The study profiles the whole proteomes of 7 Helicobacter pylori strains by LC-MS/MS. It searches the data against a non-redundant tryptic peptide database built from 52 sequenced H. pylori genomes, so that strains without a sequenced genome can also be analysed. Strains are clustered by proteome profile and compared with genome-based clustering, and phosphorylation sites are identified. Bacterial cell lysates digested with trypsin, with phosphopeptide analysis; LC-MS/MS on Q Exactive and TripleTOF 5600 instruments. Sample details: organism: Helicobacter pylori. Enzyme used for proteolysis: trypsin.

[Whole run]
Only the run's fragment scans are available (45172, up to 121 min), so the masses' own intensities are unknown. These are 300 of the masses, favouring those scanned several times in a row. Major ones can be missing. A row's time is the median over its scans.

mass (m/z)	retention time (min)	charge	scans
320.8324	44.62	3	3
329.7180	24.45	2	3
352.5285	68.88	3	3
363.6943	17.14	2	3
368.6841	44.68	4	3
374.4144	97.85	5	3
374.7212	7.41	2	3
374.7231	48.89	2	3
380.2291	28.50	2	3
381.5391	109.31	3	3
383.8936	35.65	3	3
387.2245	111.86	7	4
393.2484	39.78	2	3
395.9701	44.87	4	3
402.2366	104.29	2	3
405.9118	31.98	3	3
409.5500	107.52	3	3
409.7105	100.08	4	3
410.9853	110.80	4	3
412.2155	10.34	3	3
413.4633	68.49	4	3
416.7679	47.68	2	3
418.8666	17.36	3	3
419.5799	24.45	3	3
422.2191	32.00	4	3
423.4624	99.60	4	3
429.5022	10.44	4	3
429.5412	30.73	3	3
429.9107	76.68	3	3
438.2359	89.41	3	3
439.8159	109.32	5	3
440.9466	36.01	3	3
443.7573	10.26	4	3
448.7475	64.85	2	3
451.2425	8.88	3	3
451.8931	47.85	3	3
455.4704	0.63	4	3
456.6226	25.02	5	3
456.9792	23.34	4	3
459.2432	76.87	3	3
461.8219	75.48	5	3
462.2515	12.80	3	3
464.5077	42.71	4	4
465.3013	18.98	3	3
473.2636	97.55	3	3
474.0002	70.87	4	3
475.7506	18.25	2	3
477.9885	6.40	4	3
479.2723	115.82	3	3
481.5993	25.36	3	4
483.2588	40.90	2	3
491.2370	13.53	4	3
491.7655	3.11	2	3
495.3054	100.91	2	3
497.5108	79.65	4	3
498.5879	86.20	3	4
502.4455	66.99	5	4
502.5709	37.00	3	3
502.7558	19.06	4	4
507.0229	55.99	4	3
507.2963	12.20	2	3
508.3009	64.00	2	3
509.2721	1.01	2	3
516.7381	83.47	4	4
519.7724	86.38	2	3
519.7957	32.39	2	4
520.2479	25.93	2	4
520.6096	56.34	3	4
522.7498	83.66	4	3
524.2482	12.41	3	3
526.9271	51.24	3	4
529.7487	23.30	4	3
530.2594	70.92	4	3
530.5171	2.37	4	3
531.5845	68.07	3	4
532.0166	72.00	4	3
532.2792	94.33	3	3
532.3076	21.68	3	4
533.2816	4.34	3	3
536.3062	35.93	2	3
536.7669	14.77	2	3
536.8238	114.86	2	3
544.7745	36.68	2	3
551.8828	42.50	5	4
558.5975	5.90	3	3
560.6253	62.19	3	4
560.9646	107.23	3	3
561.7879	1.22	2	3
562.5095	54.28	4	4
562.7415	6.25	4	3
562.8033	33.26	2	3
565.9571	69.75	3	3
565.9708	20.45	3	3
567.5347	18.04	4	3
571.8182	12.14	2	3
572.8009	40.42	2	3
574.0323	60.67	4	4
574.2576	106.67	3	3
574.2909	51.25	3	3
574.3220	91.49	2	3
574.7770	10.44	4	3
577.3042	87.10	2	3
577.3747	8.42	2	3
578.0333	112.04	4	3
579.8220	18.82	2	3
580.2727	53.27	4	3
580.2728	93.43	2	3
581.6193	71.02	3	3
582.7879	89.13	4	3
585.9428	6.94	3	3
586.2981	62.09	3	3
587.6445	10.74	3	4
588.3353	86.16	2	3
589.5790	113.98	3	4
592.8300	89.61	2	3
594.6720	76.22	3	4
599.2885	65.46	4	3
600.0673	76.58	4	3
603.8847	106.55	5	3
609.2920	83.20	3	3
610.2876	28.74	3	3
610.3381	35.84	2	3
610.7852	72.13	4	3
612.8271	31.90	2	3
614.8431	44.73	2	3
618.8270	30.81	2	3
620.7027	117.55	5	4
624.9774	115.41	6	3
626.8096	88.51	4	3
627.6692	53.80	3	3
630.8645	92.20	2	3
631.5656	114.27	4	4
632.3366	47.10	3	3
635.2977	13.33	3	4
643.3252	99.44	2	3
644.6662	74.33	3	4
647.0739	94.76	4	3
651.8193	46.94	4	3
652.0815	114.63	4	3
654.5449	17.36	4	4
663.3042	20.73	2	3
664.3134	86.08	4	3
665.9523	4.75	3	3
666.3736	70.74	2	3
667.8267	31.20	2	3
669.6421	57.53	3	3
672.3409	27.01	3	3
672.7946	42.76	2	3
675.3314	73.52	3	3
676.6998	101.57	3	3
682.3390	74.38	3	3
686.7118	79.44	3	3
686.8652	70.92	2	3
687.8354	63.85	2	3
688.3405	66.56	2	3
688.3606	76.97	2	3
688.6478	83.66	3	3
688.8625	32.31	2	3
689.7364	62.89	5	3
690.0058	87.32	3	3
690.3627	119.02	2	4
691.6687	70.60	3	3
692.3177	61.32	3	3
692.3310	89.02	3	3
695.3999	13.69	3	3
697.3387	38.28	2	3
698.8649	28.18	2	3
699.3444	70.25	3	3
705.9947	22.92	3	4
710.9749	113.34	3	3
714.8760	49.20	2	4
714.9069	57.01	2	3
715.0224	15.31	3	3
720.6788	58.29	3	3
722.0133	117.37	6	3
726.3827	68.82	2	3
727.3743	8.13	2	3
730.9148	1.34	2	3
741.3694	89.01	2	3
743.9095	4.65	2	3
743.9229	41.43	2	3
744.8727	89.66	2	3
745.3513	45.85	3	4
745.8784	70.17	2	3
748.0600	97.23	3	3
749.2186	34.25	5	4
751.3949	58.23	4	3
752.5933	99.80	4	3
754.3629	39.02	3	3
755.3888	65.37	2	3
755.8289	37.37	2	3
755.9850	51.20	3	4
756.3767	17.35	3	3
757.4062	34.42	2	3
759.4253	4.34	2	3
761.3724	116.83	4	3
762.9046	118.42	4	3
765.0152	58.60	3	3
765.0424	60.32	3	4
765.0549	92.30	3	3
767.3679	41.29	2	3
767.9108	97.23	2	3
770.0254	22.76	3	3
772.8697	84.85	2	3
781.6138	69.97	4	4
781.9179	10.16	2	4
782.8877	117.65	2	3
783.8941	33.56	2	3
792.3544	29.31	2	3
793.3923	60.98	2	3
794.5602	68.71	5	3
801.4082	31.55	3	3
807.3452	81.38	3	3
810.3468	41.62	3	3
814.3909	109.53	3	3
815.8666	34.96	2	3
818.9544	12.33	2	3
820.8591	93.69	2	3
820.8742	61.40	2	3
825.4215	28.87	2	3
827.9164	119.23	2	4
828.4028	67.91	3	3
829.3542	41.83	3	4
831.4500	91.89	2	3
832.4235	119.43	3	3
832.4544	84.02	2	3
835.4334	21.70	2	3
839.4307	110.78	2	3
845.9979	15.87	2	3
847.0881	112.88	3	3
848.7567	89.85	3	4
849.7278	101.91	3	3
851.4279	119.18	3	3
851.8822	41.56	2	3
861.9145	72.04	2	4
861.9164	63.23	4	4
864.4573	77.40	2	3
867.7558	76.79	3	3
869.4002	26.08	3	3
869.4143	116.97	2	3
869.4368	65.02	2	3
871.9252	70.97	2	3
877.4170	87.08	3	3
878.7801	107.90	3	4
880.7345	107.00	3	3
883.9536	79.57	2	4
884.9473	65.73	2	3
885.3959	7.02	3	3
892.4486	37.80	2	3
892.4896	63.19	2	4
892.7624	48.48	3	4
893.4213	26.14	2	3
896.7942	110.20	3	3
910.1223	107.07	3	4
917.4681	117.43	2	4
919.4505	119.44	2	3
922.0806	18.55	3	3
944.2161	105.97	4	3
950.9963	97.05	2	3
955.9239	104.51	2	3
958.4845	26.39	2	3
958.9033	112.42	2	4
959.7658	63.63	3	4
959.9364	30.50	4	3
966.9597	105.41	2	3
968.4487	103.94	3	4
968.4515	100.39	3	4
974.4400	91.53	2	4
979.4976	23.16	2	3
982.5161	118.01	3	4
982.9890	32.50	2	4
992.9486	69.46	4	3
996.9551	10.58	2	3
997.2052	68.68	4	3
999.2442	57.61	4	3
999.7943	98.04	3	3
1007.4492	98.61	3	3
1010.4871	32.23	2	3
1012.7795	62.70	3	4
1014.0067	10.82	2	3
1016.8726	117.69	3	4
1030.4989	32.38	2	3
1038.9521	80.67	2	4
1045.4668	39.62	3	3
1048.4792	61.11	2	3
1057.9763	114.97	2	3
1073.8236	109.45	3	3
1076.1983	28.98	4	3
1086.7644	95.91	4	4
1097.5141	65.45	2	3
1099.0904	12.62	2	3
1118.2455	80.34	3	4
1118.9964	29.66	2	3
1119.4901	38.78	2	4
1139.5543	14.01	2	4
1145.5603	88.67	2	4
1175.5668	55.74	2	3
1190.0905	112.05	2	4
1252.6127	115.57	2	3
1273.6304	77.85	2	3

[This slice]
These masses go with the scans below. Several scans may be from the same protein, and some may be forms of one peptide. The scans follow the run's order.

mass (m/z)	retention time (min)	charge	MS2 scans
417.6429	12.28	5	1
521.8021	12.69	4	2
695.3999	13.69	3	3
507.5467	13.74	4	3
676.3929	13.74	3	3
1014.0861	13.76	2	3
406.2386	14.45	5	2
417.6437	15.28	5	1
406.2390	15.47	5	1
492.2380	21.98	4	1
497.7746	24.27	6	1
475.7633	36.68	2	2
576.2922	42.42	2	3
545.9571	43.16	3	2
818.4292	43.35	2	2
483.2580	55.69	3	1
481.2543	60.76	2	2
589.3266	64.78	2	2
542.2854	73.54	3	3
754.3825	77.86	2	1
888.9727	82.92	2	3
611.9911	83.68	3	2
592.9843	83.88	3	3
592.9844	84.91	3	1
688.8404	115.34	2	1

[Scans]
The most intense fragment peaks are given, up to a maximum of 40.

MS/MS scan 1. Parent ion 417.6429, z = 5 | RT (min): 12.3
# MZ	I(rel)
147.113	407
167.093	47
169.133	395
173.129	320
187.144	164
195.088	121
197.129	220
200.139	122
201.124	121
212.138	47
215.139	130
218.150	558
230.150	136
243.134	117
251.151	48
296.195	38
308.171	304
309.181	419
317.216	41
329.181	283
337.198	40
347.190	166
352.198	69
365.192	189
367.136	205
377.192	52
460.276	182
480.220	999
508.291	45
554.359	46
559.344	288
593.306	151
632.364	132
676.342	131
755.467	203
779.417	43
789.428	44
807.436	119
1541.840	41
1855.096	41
Peaks accounted for:
m/z 147.113: y1+ +K
m/z 218.150: y2+ +A
m/z 347.190: y3+ +E
m/z 460.276: y4+ +L
m/z 559.344: y5+ +V
m/z 755.467: y7+ +PV
m/z 308.171: b2+ +(cam)-IH
m/z 365.192: b3+ +G
m/z 480.220: b4+ +D
m/z 593.306: b5+ +L
m/z 807.436: b7+ +TL
m/z 200.139: y2-H2O+
m/z 201.124: y2-NH3+
m/z 329.181: y3-H2O+
m/z 676.342: b6-H2O+
m/z 789.428: b7-H2O+
m/z 337.198: a3+
m/z 167.093: internal HG-CO
m/z 169.133: internal PV-CO
m/z 187.144: internal LT-CO
m/z 195.088: internal HG
m/z 197.129: internal PV
m/z 212.138: internal TK-H2O
m/z 215.139: internal LT
m/z 230.150: internal TK
m/z 243.134: internal LE
m/z 251.151: internal LH
m/z 296.195: internal PVV
m/z 352.198: internal TLH
Candidate: (cam)-IHGDLTLHGVTKPVVLEAK
Reliability: 70%

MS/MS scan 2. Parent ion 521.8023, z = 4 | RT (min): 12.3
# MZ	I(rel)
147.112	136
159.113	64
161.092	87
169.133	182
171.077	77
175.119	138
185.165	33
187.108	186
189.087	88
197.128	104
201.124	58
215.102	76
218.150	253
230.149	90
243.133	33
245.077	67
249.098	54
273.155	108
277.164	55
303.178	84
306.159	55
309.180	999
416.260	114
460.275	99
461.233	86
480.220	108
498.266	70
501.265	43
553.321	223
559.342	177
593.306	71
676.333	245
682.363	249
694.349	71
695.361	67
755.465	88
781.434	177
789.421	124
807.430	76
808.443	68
Peaks accounted for:
m/z 147.112: y1+ +K
m/z 218.150: y2+ +A
m/z 460.275: y4+ +LE
m/z 559.342: y5+ +V
m/z 755.465: y7+ +PV
m/z 480.220: b4+
m/z 593.306: b5+ +L
m/z 694.349: b6+ +T
m/z 807.430: b7+ +L
m/z 501.265: b9++ +HG
m/z 201.124: y2-NH3+
m/z 676.333: b6-H2O+
m/z 789.421: b7-H2O+
Candidate: (cam)-IHGDLTLHGVTKPVVLEAK
Reliability: 65%
Other possibilities: IH(cam)GDLTLHGVTKPVVLEAK 5%
The site of the modification is ambiguous.

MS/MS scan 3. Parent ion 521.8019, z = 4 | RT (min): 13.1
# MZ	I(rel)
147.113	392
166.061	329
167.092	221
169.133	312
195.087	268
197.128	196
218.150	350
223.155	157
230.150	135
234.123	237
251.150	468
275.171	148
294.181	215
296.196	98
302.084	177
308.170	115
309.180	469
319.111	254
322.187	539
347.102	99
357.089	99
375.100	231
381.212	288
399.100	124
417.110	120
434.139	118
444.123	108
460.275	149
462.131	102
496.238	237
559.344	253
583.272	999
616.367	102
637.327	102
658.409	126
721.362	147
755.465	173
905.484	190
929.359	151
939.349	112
Peaks accounted for: -
Candidate: no confident match

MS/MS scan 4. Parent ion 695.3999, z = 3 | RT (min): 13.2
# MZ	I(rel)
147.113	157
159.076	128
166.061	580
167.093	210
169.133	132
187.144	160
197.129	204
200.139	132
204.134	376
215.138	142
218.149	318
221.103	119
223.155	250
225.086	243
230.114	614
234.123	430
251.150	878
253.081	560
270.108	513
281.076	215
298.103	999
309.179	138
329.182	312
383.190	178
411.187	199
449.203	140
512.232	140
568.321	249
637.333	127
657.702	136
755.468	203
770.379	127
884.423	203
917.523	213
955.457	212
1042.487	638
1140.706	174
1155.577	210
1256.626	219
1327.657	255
Peaks accounted for:
m/z 147.113: y1+ +K
m/z 218.149: y2+ +A
m/z 755.468: y7+
m/z 1140.706: y11+
m/z 917.523: y17++
m/z 657.702: y18+++ +H
m/z 251.150: b2+ +IH
m/z 637.333: b6+
m/z 200.139: y2-H2O+
m/z 329.182: y3-H2O+
m/z 223.155: a2+
Candidate: IHGDLTLH(cam)GVTKPVVLEAK
Reliability: 35%

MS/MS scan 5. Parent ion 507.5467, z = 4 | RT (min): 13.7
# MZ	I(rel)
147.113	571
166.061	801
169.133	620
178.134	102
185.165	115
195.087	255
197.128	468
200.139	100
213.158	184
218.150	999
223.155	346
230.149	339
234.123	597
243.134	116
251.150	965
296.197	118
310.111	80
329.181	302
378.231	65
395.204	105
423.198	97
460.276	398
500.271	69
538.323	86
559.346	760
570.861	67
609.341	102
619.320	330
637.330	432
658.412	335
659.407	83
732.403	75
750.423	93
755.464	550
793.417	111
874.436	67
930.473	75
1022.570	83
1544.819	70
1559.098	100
Peaks accounted for:
m/z 147.113: y1+ +K
m/z 218.150: y2+ +A
m/z 460.276: y4+ +LE
m/z 559.346: y5+ +V
m/z 658.412: y6+ +V
m/z 755.464: y7+ +P
m/z 251.150: b2+ +IH
m/z 423.198: b4+ +GD
m/z 637.330: b6+ +LT
m/z 200.139: y2-H2O+
m/z 329.181: y3-H2O+
m/z 619.320: b6-H2O+
m/z 732.403: b7-H2O+
m/z 223.155: a2+
m/z 395.204: a4+
m/z 169.133: internal PV-CO
m/z 185.165: internal VL-CO
m/z 195.087: internal HG
m/z 197.128: internal PV
m/z 213.158: internal VL
m/z 230.149: internal TK
m/z 243.134: internal LE
m/z 296.197: internal PVV
m/z 538.323: internal PVVLE
Candidate: IHGDLTLHGVTKPVVLEAK
Reliability: 99%

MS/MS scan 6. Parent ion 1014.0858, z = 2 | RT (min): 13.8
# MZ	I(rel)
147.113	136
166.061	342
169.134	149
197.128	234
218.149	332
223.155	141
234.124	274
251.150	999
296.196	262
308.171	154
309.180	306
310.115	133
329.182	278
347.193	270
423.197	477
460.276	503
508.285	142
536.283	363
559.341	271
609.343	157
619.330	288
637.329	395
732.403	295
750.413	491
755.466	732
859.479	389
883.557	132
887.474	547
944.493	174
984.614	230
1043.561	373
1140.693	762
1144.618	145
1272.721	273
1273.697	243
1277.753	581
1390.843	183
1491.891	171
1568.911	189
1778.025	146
Same neutral mass as scan 5, at another charge and at about the same time. The peaks in common include scan 5's b2+, b4+, b6+, y1+, y2+, y4+, y5+ and y7+.
Peaks accounted for:
m/z 147.113: y1+ +K
m/z 218.149: y2+ +A
m/z 347.193: y3+ +E
m/z 460.276: y4+ +L
m/z 559.341: y5+ +V
m/z 755.466: y7+ +PV
m/z 883.557: y8+ +K
m/z 984.614: y9+ +T
m/z 1140.693: y11+ +GV
m/z 1277.753: y12+ +H
m/z 1390.843: y13+ +L
m/z 1491.891: y14+ +T
m/z 251.150: b2+ +IH
m/z 308.171: b3+ +G
m/z 423.197: b4+ +D
m/z 536.283: b5+ +L
m/z 637.329: b6+ +T
m/z 750.413: b7+ +L
m/z 887.474: b8+ +H
m/z 944.493: b9+ +G
m/z 1043.561: b10+ +V
m/z 1144.618: b11+ +T
m/z 329.182: y3-H2O+
m/z 732.403: b7-H2O+
m/z 223.155: a2+
m/z 508.285: a5+
m/z 859.479: a8+
m/z 169.134: internal PV-CO
m/z 197.128: internal PV
m/z 296.196: internal PVV
m/z 310.115: internal HGD
Candidate: IHGDLTLHGVTKPVVLEAK
Reliability: 99%

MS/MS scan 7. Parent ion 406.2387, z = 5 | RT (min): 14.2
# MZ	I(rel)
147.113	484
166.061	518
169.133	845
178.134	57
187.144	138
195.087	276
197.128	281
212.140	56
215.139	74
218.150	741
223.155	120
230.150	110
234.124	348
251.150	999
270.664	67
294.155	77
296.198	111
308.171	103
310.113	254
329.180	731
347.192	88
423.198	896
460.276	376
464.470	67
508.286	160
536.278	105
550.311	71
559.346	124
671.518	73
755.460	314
The same neutral mass as scan 6, in a different charge state and at about the same time. Shared peaks include that scan's b4+, b5+, y1+, y2+, y3+, y4+, y5+ and y7+.
Peaks accounted for:
m/z 147.113: y1+ +K
m/z 218.150: y2+ +A
m/z 347.192: y3+ +E
m/z 460.276: y4+ +L
m/z 559.346: y5+ +V
m/z 755.460: y7+ +PV
m/z 251.150: b2+ +IH
m/z 308.171: b3+ +G
m/z 423.198: b4+ +D
m/z 536.278: b5+ +L
m/z 329.180: y3-H2O+
m/z 223.155: a2+
m/z 508.286: a5+
m/z 169.133: internal PV-CO
m/z 187.144: internal LT-CO
m/z 195.087: internal HG
m/z 197.128: internal PV
m/z 212.140: internal TK-H2O
m/z 215.139: internal LT
m/z 230.150: internal TK
m/z 294.155: internal HGV
m/z 296.198: internal PVV
m/z 310.113: internal HGD
Candidate: IHGDLTLHGVTKPVVLEAK
Reliability: 99%

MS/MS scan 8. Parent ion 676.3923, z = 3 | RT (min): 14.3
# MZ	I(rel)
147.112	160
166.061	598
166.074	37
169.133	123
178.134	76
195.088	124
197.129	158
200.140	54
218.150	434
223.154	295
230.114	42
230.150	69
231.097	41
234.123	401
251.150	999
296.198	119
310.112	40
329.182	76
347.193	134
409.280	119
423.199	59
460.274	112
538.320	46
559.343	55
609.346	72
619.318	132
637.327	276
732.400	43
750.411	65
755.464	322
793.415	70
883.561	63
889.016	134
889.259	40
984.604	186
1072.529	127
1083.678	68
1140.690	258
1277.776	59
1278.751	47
Same neutral mass as scan 6, in a different charge state and at about the same time. The peaks in common include scan 6's y2+, y3+, y4+, y5+, y7+, y8+, y9+ and y11+.
Peaks accounted for:
m/z 147.112: y1+ +K
m/z 218.150: y2+ +A
m/z 347.193: y3+ +E
m/z 460.274: y4+ +L
m/z 559.343: y5+ +V
m/z 755.464: y7+ +PV
m/z 883.561: y8+ +K
m/z 984.604: y9+ +T
m/z 1083.678: y10+ +V
m/z 1140.690: y11+ +G
m/z 889.016: y17++
m/z 251.150: b2+ +IH
m/z 423.199: b4+ +GD
m/z 637.327: b6+ +LT
m/z 750.411: b7+ +L
m/z 200.140: y2-H2O+
m/z 329.182: y3-H2O+
m/z 619.318: b6-H2O+
m/z 732.400: b7-H2O+
m/z 223.154: a2+
m/z 169.133: internal PV-CO
m/z 195.088: internal HG
m/z 197.129: internal PV
m/z 230.150: internal TK
m/z 296.198: internal PVV
m/z 310.112: internal HGD
m/z 409.280: internal PVVL
m/z 538.320: internal PVVLE
Candidate: IHGDLTLHGVTKPVVLEAK
Reliability: 99%

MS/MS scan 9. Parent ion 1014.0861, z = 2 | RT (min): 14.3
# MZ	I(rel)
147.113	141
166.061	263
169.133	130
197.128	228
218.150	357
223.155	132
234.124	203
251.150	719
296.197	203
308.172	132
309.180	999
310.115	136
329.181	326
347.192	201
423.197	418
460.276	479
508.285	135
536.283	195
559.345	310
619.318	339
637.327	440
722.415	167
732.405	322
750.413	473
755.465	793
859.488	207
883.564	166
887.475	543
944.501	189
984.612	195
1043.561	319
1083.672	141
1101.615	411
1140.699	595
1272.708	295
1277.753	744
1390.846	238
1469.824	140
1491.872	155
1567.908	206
The same neutral mass as scan 5, in a different charge state. The peaks in common include that scan's b2+, b4+, b6+, y1+, y2+, y4+, y5+ and y7+.
Peaks accounted for:
m/z 147.113: y1+ +K
m/z 218.150: y2+ +A
m/z 347.192: y3+ +E
m/z 460.276: y4+ +L
m/z 559.345: y5+ +V
m/z 755.465: y7+ +PV
m/z 883.564: y8+ +K
m/z 984.612: y9+ +T
m/z 1083.672: y10+ +V
m/z 1140.699: y11+ +G
m/z 1277.753: y12+ +H
m/z 1390.846: y13+ +L
m/z 1491.872: y14+ +T
m/z 251.150: b2+ +IH
m/z 308.172: b3+ +G
m/z 423.197: b4+ +D
m/z 536.283: b5+ +L
m/z 637.327: b6+ +T
m/z 750.413: b7+ +L
m/z 887.475: b8+ +H
m/z 944.501: b9+ +G
m/z 1043.561: b10+ +V
m/z 1272.708: b12+ +TK
m/z 1567.908: b15+ +PVV
m/z 329.181: y3-H2O+
m/z 619.318: b6-H2O+
m/z 732.405: b7-H2O+
m/z 223.155: a2+
m/z 508.285: a5+
m/z 722.415: a7+
m/z 169.133: internal PV-CO
m/z 197.128: internal PV
m/z 296.197: internal PVV
m/z 310.115: internal HGD
Candidate: IHGDLTLHGVTKPVVLEAK
Reliability: 99%

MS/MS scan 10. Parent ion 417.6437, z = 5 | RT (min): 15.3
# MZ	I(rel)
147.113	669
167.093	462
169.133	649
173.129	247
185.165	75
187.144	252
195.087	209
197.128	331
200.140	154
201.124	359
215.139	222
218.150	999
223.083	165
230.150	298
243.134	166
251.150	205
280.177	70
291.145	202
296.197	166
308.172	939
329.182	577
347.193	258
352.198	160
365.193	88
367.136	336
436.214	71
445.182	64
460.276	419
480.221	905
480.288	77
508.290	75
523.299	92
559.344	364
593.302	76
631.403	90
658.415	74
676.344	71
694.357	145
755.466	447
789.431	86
Compared with scan 5, the neutral mass is about 57.02 Da heavier. The peaks in common include that scan's y1+, y2+, y4+, y5+, y6+ and y7+. Shifted by that mass: scan 5's b2+ to 308.172, b4+ to 480.221, b6+ to 694.357.
Peaks accounted for:
m/z 147.113: y1+ +K
m/z 218.150: y2+ +A
m/z 347.193: y3+ +E
m/z 460.276: y4+ +L
m/z 559.344: y5+ +V
m/z 280.177: y5++
m/z 658.415: y6+ +V
m/z 755.466: y7+ +P
m/z 308.172: b2+ +(cam)-IH
m/z 365.193: b3+ +G
m/z 480.221: b4+ +D
m/z 593.302: b5+ +L
m/z 694.357: b6+ +T
m/z 200.140: y2-H2O+
m/z 201.124: y2-NH3+
m/z 329.182: y3-H2O+
m/z 676.344: b6-H2O+
m/z 789.431: b7-H2O+
m/z 167.093: internal HG-CO
m/z 169.133: internal PV-CO
m/z 187.144: internal LT-CO
m/z 195.087: internal HG
m/z 197.128: internal PV
m/z 215.139: internal LT
m/z 230.150: internal TK
m/z 243.134: internal LE
m/z 251.150: internal LH
m/z 296.197: internal PVV
m/z 352.198: internal TLH
Candidate: (cam)-IHGDLTLHGVTKPVVLEAK
Reliability: 60%
Other possibilities: IH(cam)GDLTLHGVTKPVVLEAK 10%
The site of the modification is ambiguous.

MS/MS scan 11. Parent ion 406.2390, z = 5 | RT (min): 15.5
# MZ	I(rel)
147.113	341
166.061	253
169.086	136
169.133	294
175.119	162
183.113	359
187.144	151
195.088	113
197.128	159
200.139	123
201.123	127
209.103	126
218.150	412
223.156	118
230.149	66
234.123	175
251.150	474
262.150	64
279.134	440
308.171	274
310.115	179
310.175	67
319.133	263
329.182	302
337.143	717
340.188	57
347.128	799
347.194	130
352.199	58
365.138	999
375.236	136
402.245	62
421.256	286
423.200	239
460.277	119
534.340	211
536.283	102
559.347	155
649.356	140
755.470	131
The same neutral mass as scan 5, at another charge, but 2 min later. The peaks in common include scan 5's b2+, b4+, y1+, y2+, y4+, y5+ and y7+.
Peaks accounted for:
m/z 147.113: y1+ +K
m/z 218.150: y2+ +A
m/z 347.194: y3+ +E
m/z 460.277: y4+ +L
m/z 559.347: y5+ +V
m/z 755.470: y7+ +PV
m/z 251.150: b2+ +IH
m/z 308.171: b3+ +G
m/z 423.200: b4+ +D
m/z 536.283: b5+ +L
m/z 200.139: y2-H2O+
m/z 201.123: y2-NH3+
m/z 329.182: y3-H2O+
m/z 223.156: a2+
m/z 310.115: internal HGD
m/z 352.199: internal TLH
Candidate: IHGDLTLHGVTKPVVLEAK
Reliability: 99%

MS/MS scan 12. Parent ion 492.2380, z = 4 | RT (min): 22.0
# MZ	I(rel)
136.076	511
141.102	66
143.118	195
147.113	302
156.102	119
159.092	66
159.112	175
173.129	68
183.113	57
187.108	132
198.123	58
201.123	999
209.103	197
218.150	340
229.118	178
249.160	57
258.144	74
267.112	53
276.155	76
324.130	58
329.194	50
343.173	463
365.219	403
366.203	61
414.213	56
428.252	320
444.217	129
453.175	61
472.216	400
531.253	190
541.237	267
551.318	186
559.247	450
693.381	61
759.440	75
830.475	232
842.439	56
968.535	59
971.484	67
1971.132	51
Peaks accounted for:
m/z 147.113: y1+ +K
m/z 218.150: y2+ +A
m/z 365.219: y3+ +F
m/z 183.113: y3++
m/z 551.318: y5+ +SV
m/z 842.439: y7+ +YQ
m/z 971.484: y8+ +E
m/z 343.173: b3+ +RAD
m/z 472.216: b4+ +E
m/z 559.247: b5+ +S
m/z 201.123: y2-NH3+
m/z 541.237: b5-H2O+
m/z 444.217: a4+
m/z 531.253: a5+
m/z 159.112: internal SV-CO
m/z 187.108: internal SV
m/z 209.103: internal AH
m/z 229.118: internal LD
m/z 324.130: internal DAH
m/z 453.175: internal DAHE
m/z 136.076: immonium Y
Candidate: RADESLDAHEYQSVFAK
Reliability: 99%

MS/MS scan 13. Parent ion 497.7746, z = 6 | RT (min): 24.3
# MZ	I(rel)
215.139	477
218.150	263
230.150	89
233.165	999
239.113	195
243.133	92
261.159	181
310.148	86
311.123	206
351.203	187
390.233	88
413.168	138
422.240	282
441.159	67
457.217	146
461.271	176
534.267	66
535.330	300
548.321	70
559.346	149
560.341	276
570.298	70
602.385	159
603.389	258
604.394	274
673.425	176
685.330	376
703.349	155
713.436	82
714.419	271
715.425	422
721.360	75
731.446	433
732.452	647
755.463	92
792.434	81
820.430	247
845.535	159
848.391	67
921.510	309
Peaks accounted for:
m/z 218.150: y2+ +AK
m/z 559.346: y5+ +VLE
m/z 755.463: y7+ +PV
m/z 413.168: b7++
Candidate: MTKYEDGKIHGDLTLHGVTKPVVLEAK via the M+2 peak
Reliability: 55%

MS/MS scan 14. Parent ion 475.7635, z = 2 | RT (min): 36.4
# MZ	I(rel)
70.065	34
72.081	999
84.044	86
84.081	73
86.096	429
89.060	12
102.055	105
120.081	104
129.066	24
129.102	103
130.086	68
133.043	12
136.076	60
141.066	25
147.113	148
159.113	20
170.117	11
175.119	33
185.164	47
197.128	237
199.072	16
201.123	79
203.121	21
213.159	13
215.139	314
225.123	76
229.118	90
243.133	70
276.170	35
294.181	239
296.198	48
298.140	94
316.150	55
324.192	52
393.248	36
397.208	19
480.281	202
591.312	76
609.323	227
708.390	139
Peaks accounted for:
m/z 147.113: y1+ +K
m/z 294.181: y2+ +F
m/z 393.248: y3+ +V
m/z 480.281: y4+ +S
m/z 609.323: y5+ +E
m/z 708.390: y6+ +V
m/z 243.133: b2+ +EL
m/z 129.102: y1-H2O+
m/z 130.086: y1-NH3+
m/z 276.170: y2-H2O+
m/z 591.312: y5-H2O+
m/z 225.123: b2-H2O+
m/z 324.192: b3-H2O+
m/z 102.055: a1+
m/z 215.139: a2+
m/z 185.164: internal LV-CO
m/z 201.123: internal VE-CO
m/z 213.159: internal LV
m/z 229.118: internal VE
m/z 298.140: internal VES-H2O
m/z 316.150: internal VES
m/z 72.081: immonium V
m/z 84.044: immonium E-H2O
m/z 84.081: immonium K-NH3
m/z 86.096: immonium L/I
m/z 120.081: immonium F
Candidate: ELVESVFK
Reliability: 99%

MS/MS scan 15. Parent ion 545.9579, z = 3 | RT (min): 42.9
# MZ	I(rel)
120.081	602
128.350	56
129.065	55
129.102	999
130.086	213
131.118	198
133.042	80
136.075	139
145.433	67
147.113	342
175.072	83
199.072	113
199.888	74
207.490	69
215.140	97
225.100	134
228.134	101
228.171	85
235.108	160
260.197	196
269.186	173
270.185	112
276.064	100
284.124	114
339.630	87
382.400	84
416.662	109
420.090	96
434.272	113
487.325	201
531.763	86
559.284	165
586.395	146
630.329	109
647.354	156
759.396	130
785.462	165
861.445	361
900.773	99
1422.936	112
Peaks accounted for:
m/z 147.113: y1+ +K
m/z 260.197: y2+ +L
m/z 487.325: y4+ +NI
m/z 586.395: y5+ +V
m/z 861.445: y7+ +DC(cam)
m/z 228.171: b2+ +KV
m/z 647.354: b6+
m/z 129.102: y1-H2O+
m/z 130.086: y1-NH3+
m/z 559.284: b5-NH3+
m/z 630.329: b6-NH3+
m/z 120.081: immonium F
m/z 133.042: immonium C(cam)
Candidate: KVSFNAQDC(cam)VNILK
Reliability: 99%

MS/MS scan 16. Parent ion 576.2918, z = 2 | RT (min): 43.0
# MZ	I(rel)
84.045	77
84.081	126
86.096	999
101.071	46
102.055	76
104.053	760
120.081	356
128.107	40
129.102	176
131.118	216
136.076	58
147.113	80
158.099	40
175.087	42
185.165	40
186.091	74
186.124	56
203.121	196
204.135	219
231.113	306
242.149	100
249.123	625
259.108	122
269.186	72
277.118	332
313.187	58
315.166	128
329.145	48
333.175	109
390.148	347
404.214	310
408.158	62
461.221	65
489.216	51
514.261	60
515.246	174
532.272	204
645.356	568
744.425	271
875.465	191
Peaks accounted for:
m/z 147.113: y1+ +K
m/z 204.135: y2+ +G
m/z 333.175: y3+ +E
m/z 404.214: y4+ +A
m/z 532.272: y5+ +Q
m/z 645.356: y6+ +L
m/z 744.425: y7+ +V
m/z 875.465: y8+ +M
m/z 277.118: b2+ +EF
m/z 408.158: b3+ +M
m/z 129.102: y1-H2O+
m/z 186.124: y2-H2O+
m/z 315.166: y3-H2O+
m/z 514.261: y5-H2O+
m/z 515.246: y5-NH3+
m/z 259.108: b2-H2O+
m/z 390.148: b3-H2O+
m/z 489.216: b4-H2O+
m/z 102.055: a1+
m/z 249.123: a2+
m/z 242.149: internal LQ
m/z 313.187: internal LQA
m/z 329.145: internal QAE
m/z 84.045: immonium E-H2O
m/z 84.081: immonium K-NH3
m/z 86.096: immonium L/I
m/z 101.071: immonium Q
m/z 104.053: immonium M
m/z 120.081: immonium F
Candidate: EFMVLQAEGK
Reliability: 99%

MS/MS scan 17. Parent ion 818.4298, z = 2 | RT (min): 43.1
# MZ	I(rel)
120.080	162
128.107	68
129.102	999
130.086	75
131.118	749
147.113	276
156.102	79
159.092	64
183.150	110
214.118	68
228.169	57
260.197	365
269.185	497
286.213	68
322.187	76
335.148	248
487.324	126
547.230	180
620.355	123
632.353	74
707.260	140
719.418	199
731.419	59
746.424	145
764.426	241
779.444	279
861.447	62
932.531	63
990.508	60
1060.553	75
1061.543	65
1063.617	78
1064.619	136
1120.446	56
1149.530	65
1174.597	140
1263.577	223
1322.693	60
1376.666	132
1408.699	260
The same neutral mass as scan 15, in a different charge state and at about the same time. The peaks in common include scan 15's b2+, y1+, y2+, y4+ and y7+.
Peaks accounted for:
m/z 147.113: y1+ +K
m/z 260.197: y2+ +L
m/z 487.324: y4+ +NI
m/z 746.424: y6+ +C(cam)V
m/z 861.447: y7+ +D
m/z 1060.553: y9+ +AQ
m/z 1174.597: y10+ +N
m/z 1408.699: y12+ +SF
m/z 228.169: b2+ +KV
m/z 1149.530: b10+
m/z 1263.577: b11+ +N
m/z 1376.666: b12+ +I
m/z 129.102: y1-H2O+
m/z 130.086: y1-NH3+
m/z 120.080: immonium F
Candidate: KVSFNAQDC(cam)VNILK
Reliability: 99%

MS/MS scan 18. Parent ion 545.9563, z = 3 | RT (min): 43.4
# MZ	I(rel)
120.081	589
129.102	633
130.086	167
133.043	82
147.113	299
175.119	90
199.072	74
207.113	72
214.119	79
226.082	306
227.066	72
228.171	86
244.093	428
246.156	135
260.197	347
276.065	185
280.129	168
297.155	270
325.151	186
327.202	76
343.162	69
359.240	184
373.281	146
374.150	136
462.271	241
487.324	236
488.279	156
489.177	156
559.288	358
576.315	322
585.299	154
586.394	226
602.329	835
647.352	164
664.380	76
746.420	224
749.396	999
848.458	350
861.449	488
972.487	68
Same neutral mass as scan 17, in a different charge state and at about the same time. Recurring here: that scan's b2+, y1+, y2+, y4+, y6+ and y7+.
Peaks accounted for:
m/z 147.113: y1+ +K
m/z 260.197: y2+ +L
m/z 373.281: y3+ +I
m/z 487.324: y4+ +N
m/z 586.394: y5+ +V
m/z 746.420: y6+ +C(cam)
m/z 861.449: y7+ +D
m/z 228.171: b2+ +KV
m/z 462.271: b4+ +SF
m/z 576.315: b5+ +N
m/z 647.352: b6+ +A
m/z 129.102: y1-H2O+
m/z 130.086: y1-NH3+
m/z 972.487: y8-NH3+
m/z 559.288: b5-NH3+
m/z 327.202: internal VNI
m/z 374.150: internal C(cam)VN
m/z 489.177: internal DC(cam)VN
m/z 120.081: immonium F
m/z 133.043: immonium C(cam)
Candidate: KVSFNAQDC(cam)VNILK
Reliability: 99%
Likely co-fragmented peptide: ENVFNEIAR [z=2] - y1+ 175.119, b2+ 244.093, y2+ 246.156, b3+ 343.162, y3+ 359.240, y4+ 488.279, y5+ 602.329, y6+ 749.396, y7+ 848.458

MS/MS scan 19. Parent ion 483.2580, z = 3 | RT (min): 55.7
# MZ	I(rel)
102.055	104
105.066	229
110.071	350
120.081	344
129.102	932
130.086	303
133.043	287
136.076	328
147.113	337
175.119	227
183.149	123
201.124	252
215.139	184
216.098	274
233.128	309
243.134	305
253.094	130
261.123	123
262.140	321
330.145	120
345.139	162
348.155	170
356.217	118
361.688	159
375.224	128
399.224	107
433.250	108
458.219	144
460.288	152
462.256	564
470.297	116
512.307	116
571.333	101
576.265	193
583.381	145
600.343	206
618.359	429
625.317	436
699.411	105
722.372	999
Peaks accounted for:
m/z 175.119: y1+ +R
m/z 460.288: y4+ +TAL
m/z 618.359: y6+ +GT
m/z 216.098: b2+ +SQ
m/z 345.139: b3+ +E
m/z 458.219: b4+ +I
m/z 600.343: y6-H2O+
m/z 699.411: y7-H2O+
m/z 102.055: immonium E
m/z 133.043: immonium C(cam)
Candidate: SQEILC(cam)VGTTALR
Reliability: 99%

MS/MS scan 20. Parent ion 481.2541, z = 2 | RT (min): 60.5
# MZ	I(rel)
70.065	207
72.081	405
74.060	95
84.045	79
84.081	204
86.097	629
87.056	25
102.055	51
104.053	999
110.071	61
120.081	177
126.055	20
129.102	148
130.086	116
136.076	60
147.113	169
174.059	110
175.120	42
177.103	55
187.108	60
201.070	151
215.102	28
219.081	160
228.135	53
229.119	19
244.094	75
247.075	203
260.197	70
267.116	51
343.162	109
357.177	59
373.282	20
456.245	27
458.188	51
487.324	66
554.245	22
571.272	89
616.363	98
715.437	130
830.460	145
Peaks accounted for:
m/z 147.113: y1+ +K
m/z 260.197: y2+ +I
m/z 373.282: y3+ +L
m/z 487.324: y4+ +N
m/z 616.363: y5+ +E
m/z 715.437: y6+ +V
m/z 830.460: y7+ +D
m/z 247.075: b2+ +MD
m/z 129.102: y1-H2O+
m/z 130.086: y1-NH3+
m/z 219.081: a2+
m/z 187.108: internal DV-CO
m/z 215.102: internal DV
m/z 228.135: internal NL
m/z 229.119: internal VE
m/z 244.094: internal EN
m/z 343.162: internal VEN
m/z 357.177: internal ENL
m/z 456.245: internal VENL
m/z 458.188: internal DVEN
m/z 72.081: immonium V
m/z 84.045: immonium E-H2O
m/z 84.081: immonium K-NH3
m/z 86.097: immonium L/I
m/z 87.056: immonium N
m/z 102.055: immonium E
m/z 104.053: immonium M
Candidate: MDVENLIK
Reliability: 99%

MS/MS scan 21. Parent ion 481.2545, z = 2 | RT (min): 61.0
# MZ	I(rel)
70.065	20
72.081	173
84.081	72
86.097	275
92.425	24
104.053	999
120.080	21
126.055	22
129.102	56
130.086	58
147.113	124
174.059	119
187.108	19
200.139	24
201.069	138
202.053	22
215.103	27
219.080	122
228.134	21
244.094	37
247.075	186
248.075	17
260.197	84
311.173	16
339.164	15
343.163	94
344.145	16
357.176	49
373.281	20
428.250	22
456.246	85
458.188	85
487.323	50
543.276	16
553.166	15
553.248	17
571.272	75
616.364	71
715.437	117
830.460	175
Same precursor as scan 20. The peaks in common include that scan's b2+, y1+, y2+, y3+, y4+, y5+, y6+ and y7+.
Peaks accounted for:
m/z 147.113: y1+ +K
m/z 260.197: y2+ +I
m/z 373.281: y3+ +L
m/z 487.323: y4+ +N
m/z 616.364: y5+ +E
m/z 715.437: y6+ +V
m/z 830.460: y7+ +D
m/z 247.075: b2+ +MD
m/z 129.102: y1-H2O+
m/z 130.086: y1-NH3+
m/z 219.080: a2+
m/z 187.108: internal DV-CO
m/z 200.139: internal NL-CO
m/z 215.103: internal DV
m/z 228.134: internal NL
m/z 244.094: internal EN
m/z 339.164: internal ENL-H2O
m/z 343.163: internal VEN
m/z 344.145: internal DVE
m/z 357.176: internal ENL
m/z 456.246: internal VENL
m/z 458.188: internal DVEN
m/z 72.081: immonium V
m/z 84.081: immonium K-NH3
m/z 86.097: immonium L/I
m/z 104.053: immonium M
Candidate: MDVENLIK
Reliability: 99%

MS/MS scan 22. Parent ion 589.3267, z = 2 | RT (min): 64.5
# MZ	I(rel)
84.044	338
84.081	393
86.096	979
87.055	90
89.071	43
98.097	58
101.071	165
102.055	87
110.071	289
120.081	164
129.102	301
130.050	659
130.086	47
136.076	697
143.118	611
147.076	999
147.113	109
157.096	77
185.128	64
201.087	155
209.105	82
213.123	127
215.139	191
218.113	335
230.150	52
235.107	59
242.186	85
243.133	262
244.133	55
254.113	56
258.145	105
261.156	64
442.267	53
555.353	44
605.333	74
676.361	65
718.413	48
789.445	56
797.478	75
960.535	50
Peaks accounted for:
m/z 147.076: y1+ +Q
m/z 218.113: y2+ +A
m/z 243.133: b2+ +IE
m/z 797.478: b7+
m/z 960.535: b8+ +Y
m/z 130.050: y1-NH3+
m/z 201.087: y2-NH3+
m/z 215.139: a2+
m/z 235.107: internal AY
m/z 242.186: internal LK
m/z 442.267: internal KLEA
m/z 84.044: immonium E-H2O
m/z 84.081: immonium K-NH3
m/z 86.096: immonium L/I
m/z 101.071: immonium Q
m/z 102.055: immonium E
m/z 136.076: immonium Y
Candidate: IELKLEAYAQ
Reliability: 45%
Other possibilities: IEIKLEAYAQ 45%
The sequence fits with Ile and with Leu.

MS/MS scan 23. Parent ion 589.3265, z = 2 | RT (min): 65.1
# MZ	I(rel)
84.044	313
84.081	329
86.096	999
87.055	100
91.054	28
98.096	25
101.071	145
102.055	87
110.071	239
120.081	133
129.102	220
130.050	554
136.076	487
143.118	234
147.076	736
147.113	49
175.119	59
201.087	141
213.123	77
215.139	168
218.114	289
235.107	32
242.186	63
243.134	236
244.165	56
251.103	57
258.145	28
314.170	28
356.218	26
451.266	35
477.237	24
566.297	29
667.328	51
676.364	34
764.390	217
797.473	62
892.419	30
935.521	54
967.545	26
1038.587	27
Peaks accounted for:
m/z 147.076: y1+ +Q
m/z 218.114: y2+ +A
m/z 935.521: y8+
m/z 243.134: b2+ +IE
m/z 356.218: b3+ +L
m/z 797.473: b7+
m/z 130.050: y1-NH3+
m/z 201.087: y2-NH3+
m/z 215.139: a2+
m/z 235.107: internal AY
m/z 242.186: internal LK
m/z 314.170: internal LEA
m/z 477.237: internal LEAY
m/z 84.044: immonium E-H2O
m/z 84.081: immonium K-NH3
m/z 86.096: immonium L/I
m/z 101.071: immonium Q
m/z 102.055: immonium E
m/z 136.076: immonium Y
Candidate: IELKLEAYAQ
Reliability: 50%
Other possibilities: IEIKLEAYAQ 50%
The sequence fits with Ile and with Leu.
Likely co-fragmented peptide: IDHTPVDNLPTDLYR [z=3] - y1+ 175.119, y3+ 451.266, y4+ 566.297, y6+ 764.390, b8+ 892.419

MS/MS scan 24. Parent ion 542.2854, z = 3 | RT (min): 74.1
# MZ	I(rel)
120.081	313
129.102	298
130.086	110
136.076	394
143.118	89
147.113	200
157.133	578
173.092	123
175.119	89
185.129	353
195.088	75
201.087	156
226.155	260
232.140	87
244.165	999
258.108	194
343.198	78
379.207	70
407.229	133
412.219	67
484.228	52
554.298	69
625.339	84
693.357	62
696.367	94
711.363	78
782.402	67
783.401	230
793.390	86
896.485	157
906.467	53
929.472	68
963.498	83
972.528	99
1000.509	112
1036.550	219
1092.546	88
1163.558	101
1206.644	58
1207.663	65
Peaks accounted for:
m/z 147.113: y1+ +K
m/z 244.165: y4++ +NIL
m/z 1163.558: y10+
m/z 129.102: y1-H2O+
m/z 130.086: y1-NH3+
m/z 120.081: immonium F
Candidate: KVSFSSQDC(cam)VNILK
Reliability: 40%

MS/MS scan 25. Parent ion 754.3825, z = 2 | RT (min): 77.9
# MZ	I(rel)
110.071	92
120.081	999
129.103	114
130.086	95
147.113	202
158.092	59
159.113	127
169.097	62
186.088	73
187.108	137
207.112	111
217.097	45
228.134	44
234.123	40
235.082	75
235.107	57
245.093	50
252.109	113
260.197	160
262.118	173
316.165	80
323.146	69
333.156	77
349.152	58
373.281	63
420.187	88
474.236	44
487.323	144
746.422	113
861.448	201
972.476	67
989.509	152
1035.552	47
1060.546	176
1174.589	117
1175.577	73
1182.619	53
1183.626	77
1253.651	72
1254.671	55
Against scan 17, the neutral mass is about 128.09 Da lighter. The peaks in common include that scan's y1+, y2+, y4+, y6+, y7+, y9+ and y10+.
Peaks accounted for:
m/z 147.113: y1+ +K
m/z 260.197: y2+ +L
m/z 373.281: y3+ +I
m/z 487.323: y4+ +N
m/z 746.422: y6+ +C(cam)V
m/z 861.448: y7+ +D
m/z 989.509: y8+ +Q
m/z 1060.546: y9+ +A
m/z 1174.589: y10+ +N
m/z 187.108: b2+ +VS
m/z 129.103: y1-H2O+
m/z 130.086: y1-NH3+
m/z 972.476: y8-NH3+
m/z 169.097: b2-H2O+
m/z 316.165: b3-H2O+
m/z 159.113: a2+
m/z 158.092: internal NA-CO
m/z 186.088: internal NA
m/z 207.112: internal SF-CO
m/z 217.097: internal SF-H2O
m/z 228.134: internal NI
m/z 234.123: internal FN-CO
m/z 235.107: internal SF
m/z 262.118: internal FN
m/z 333.156: internal FNA
m/z 349.152: internal SFN
m/z 420.187: internal SFNA
m/z 120.081: immonium F
Candidate: VSFNAQDC(cam)VNILK
Reliability: 99%

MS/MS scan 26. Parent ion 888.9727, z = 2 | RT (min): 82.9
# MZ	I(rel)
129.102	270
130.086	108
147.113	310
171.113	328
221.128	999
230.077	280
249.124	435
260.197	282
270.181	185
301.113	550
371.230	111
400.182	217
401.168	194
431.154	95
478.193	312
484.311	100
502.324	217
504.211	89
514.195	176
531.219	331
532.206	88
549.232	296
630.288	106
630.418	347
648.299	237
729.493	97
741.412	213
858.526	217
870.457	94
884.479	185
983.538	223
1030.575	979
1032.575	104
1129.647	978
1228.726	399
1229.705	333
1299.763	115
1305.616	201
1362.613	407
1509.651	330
Peaks accounted for:
m/z 147.113: y1+ +K
m/z 260.197: y2+ +L
m/z 502.324: y4+ +IE
m/z 630.418: y5+ +K
m/z 729.493: y6+ +V
m/z 858.526: y7+ +E
m/z 1030.575: y9+ +GD
m/z 1129.647: y10+ +V
m/z 1228.726: y11+ +V
m/z 1299.763: y12+ +A
m/z 249.124: b2+ +TF
m/z 478.193: b4+ +ND
m/z 549.232: b5+ +A
m/z 648.299: b6+ +V
m/z 129.102: y1-H2O+
m/z 130.086: y1-NH3+
m/z 371.230: y3-H2O+
m/z 484.311: y4-H2O+
m/z 531.219: b5-H2O+
m/z 532.206: b5-NH3+
m/z 630.288: b6-H2O+
m/z 221.128: a2+
m/z 171.113: internal AV
m/z 230.077: internal ND
m/z 270.181: internal AVV
m/z 301.113: internal NDA
m/z 400.182: internal NDAV
m/z 401.168: internal VGDE
Candidate: TFNDAVVGDEVKIELK
Reliability: 50%
Other possibilities: TFNDAVVGDEVKIEIK 50%
The sequence fits with Ile and with Leu.

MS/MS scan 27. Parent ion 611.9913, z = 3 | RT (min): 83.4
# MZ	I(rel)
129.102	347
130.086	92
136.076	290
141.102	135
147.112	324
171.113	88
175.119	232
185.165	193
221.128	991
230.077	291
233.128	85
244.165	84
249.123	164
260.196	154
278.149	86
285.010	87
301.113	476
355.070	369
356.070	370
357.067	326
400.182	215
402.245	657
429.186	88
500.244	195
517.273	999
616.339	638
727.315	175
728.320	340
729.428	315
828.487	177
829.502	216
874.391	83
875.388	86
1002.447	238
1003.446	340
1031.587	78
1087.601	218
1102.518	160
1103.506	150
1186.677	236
Peaks accounted for:
m/z 147.112: y1+ +K
m/z 260.196: y2+ +L
m/z 1087.601: y9+
m/z 1186.677: y10+ +V
m/z 249.123: b2+ +TF
m/z 129.102: y1-H2O+
m/z 130.086: y1-NH3+
m/z 221.128: a2+
m/z 301.113: internal NDA
m/z 400.182: internal NDAV
Candidate: TFNDAVVGDEVK(cam)IELK
Reliability: 10%
Other possibilities: TFNDAVVGDEVK(cam)IEIK 10%; TFNDAVVGDEVKIE(cam)LK 5%; TFNDAVVGDE(cam)VKIELK 5%

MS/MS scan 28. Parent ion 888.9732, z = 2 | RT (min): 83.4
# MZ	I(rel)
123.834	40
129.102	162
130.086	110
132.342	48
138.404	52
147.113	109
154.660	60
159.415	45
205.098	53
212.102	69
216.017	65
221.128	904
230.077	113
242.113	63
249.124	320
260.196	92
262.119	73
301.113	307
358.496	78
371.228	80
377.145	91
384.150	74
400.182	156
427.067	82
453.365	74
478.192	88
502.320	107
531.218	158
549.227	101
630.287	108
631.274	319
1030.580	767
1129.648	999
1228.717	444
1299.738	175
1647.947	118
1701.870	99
Peaks accounted for:
m/z 147.113: y1+ +K
m/z 260.196: y2+ +L
m/z 502.320: y4+ +IE
m/z 1030.580: y9+
m/z 1129.648: y10+ +V
m/z 1228.717: y11+ +V
m/z 1299.738: y12+ +A
m/z 249.124: b2+ +TF
m/z 478.192: b4+ +ND
m/z 549.227: b5+ +A
m/z 129.102: y1-H2O+
m/z 130.086: y1-NH3+
m/z 371.228: y3-H2O+
m/z 531.218: b5-H2O+
m/z 630.287: b6-H2O+
m/z 631.274: b6-NH3+
m/z 221.128: a2+
m/z 230.077: internal ND
m/z 262.119: internal FN
m/z 301.113: internal NDA
m/z 377.145: internal FND
m/z 400.182: internal NDAV
Candidate: TFNDAVVGDEVKIELK
Reliability: 50%
Other possibilities: TFNDAVVGDEVKIEIK 50%
The sequence fits with Ile and with Leu.

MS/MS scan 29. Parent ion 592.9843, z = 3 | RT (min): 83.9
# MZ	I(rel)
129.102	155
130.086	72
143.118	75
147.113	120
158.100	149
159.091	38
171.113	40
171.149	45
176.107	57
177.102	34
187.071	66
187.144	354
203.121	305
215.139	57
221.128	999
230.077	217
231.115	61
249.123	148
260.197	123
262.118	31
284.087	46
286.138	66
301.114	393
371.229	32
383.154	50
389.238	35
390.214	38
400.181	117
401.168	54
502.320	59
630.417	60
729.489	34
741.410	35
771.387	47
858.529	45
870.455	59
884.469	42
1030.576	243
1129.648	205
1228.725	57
Peaks accounted for:
m/z 147.113: y1+ +K
m/z 260.197: y2+ +L
m/z 389.238: y3+ +E
m/z 502.320: y4+ +I
m/z 630.417: y5+ +K
m/z 729.489: y6+ +V
m/z 858.529: y7+ +E
m/z 1030.576: y9+ +GD
m/z 1129.648: y10+ +V
m/z 1228.725: y11+ +V
m/z 249.123: b2+ +TF
m/z 129.102: y1-H2O+
m/z 130.086: y1-NH3+
m/z 371.229: y3-H2O+
m/z 231.115: b2-H2O+
m/z 221.128: a2+
m/z 143.118: internal AV-CO
m/z 171.113: internal AV
m/z 187.071: internal DA
m/z 230.077: internal ND
m/z 262.118: internal FN
m/z 286.138: internal DAV
m/z 301.114: internal NDA
m/z 400.181: internal NDAV
m/z 401.168: internal VGDE
Candidate: TFNDAVVGDEVKIELK
Reliability: 50%
Other possibilities: TFNDAVVGDEVKIEIK 50%
The sequence fits with Ile and with Leu.

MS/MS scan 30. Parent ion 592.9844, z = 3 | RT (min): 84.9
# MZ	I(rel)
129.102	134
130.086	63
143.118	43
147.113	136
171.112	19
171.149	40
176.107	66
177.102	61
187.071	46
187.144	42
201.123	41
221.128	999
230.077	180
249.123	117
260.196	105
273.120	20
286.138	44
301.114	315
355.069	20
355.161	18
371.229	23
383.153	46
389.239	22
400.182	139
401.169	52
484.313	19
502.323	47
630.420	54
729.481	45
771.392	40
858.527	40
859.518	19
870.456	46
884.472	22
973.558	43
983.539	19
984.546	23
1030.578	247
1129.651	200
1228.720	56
Peaks accounted for:
m/z 147.113: y1+ +K
m/z 260.196: y2+ +L
m/z 389.239: y3+ +E
m/z 502.323: y4+ +I
m/z 630.420: y5+ +K
m/z 729.481: y6+ +V
m/z 858.527: y7+ +E
m/z 973.558: y8+ +D
m/z 1030.578: y9+ +G
m/z 1129.651: y10+ +V
m/z 1228.720: y11+ +V
m/z 249.123: b2+ +TF
m/z 129.102: y1-H2O+
m/z 130.086: y1-NH3+
m/z 371.229: y3-H2O+
m/z 484.313: y4-H2O+
m/z 221.128: a2+
m/z 143.118: internal AV-CO
m/z 171.112: internal AV
m/z 187.071: internal DA
m/z 230.077: internal ND
m/z 286.138: internal DAV
m/z 301.114: internal NDA
m/z 400.182: internal NDAV
m/z 401.169: internal VGDE
Candidate: TFNDAVVGDEVKIELK
Reliability: 50%
Other possibilities: TFNDAVVGDEVKIEIK 50%
The sequence fits with Ile and with Leu.

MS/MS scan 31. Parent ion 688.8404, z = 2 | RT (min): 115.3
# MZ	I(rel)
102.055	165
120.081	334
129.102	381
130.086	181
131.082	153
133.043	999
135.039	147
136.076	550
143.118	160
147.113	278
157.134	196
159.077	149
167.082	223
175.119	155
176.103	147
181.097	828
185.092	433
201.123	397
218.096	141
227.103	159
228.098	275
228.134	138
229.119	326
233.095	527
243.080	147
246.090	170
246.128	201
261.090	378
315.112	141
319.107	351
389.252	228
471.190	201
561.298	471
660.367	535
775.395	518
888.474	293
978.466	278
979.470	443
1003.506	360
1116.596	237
Peaks accounted for:
m/z 175.119: y1+ +R
m/z 389.252: y3+ +TI
m/z 561.298: y5+ +GD
m/z 660.367: y6+ +V
m/z 775.395: y7+ +D
m/z 888.474: y8+ +L
m/z 1003.506: y9+ +D
m/z 1116.596: y10+ +L
m/z 261.090: b2+ +EM
m/z 243.080: b2-H2O+
m/z 471.190: b4-H2O+
m/z 102.055: a1+
m/z 233.095: a2+
Candidate: EMLDLDVGDTIR
Reliability: 99%

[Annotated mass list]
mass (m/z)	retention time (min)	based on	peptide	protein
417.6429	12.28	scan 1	(cam)-IHGDLTLHGVTKPVVLEAK (uncertain)	Polyisoprenoid-binding protein (A0A0J8GYW4), if the peptide is right
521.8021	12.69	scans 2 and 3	(cam)-IHGDLTLHGVTKPVVLEAK (uncertain)	Polyisoprenoid-binding protein (A0A0J8GYW4), if the peptide is right
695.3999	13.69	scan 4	IHGDLTLH(cam)GVTKPVVLEAK (only a guess)	Polyisoprenoid-binding protein (A0A0J8GYW4), if the peptide is right
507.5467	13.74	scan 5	IHGDLTLHGVTKPVVLEAK	Polyisoprenoid-binding protein (A0A0J8GYW4)
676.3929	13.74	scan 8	IHGDLTLHGVTKPVVLEAK	Polyisoprenoid-binding protein (A0A0J8GYW4)
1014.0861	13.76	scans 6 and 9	IHGDLTLHGVTKPVVLEAK	Polyisoprenoid-binding protein (A0A0J8GYW4)
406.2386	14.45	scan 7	IHGDLTLHGVTKPVVLEAK	Polyisoprenoid-binding protein (A0A0J8GYW4)
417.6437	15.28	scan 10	(cam)-IHGDLTLHGVTKPVVLEAK (uncertain)	Polyisoprenoid-binding protein (A0A0J8GYW4), if the peptide is right
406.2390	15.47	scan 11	IHGDLTLHGVTKPVVLEAK	Polyisoprenoid-binding protein (A0A0J8GYW4)
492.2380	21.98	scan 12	RADESLDAHEYQSVFAK	queA
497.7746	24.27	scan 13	MTKYEDGKIHGDLTLHGVTKPVVLEAK via the M+2 peak (uncertain)	Polyisoprenoid-binding protein (A0A0J8GYW4), if the peptide is right
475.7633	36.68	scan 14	ELVESVFK	atpF
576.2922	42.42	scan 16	EFMVLQAEGK	Polyisoprenoid-binding protein (A0A0J8GYW4)
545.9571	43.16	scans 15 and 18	KVSFNAQDC(cam)VNILK	atpF
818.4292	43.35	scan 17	KVSFNAQDC(cam)VNILK	atpF
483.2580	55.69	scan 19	SQEILC(cam)VGTTALR	queA
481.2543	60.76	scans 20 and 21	MDVENLIK	atpF
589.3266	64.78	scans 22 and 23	IELKLEAYAQ (I or L uncertain)	Polyisoprenoid-binding protein (A0A0J8GYW4)
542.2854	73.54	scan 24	KVSFSSQDC(cam)VNILK (only a guess)	a variant or close relative of atpF, if the peptide is right
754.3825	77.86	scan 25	VSFNAQDC(cam)VNILK	atpF
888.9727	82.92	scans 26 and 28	TFNDAVVGDEVKIELK (I or L uncertain)	Polyisoprenoid-binding protein (A0A0J8GYW4)
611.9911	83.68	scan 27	TFNDAVVGDEVK(cam)IELK (only a guess)	Polyisoprenoid-binding protein (A0A0J8GYW4), if the peptide is right
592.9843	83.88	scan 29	TFNDAVVGDEVKIELK (I or L uncertain)	Polyisoprenoid-binding protein (A0A0J8GYW4)
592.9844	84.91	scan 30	TFNDAVVGDEVKIELK (I or L uncertain)	Polyisoprenoid-binding protein (A0A0J8GYW4)
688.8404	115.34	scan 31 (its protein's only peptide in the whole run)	EMLDLDVGDTIR	fliM (rests on one peptide)

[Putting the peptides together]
- Scans 5, 6, 7, 8, 9, 11, 16, 22, 23, 26, 28, 29 and 30: 4 peptides of Polyisoprenoid-binding protein (HK440_07125, A0A0J8GYW4). These scans cover residues 110-128, 141-150 and 161-182 of its 182 residues. Scans 1, 2, 4, 10, 13 and 27 may belong here too.
- Scans 12 and 19: 2 peptides of S-adenosylmethionine:tRNA ribosyltransferase-isomerase (queA, O25702). These scans cover residues 164-180 and 251-263 of its 345 residues.
- Scans 14, 15, 17, 18, 20, 21 and 25: 4 peptides of ATP synthase subunit b (atpF, P56086). These scans cover residues 118-125, 141-148 and 155-168 of its 171 residues. Scan 24 may belong here too.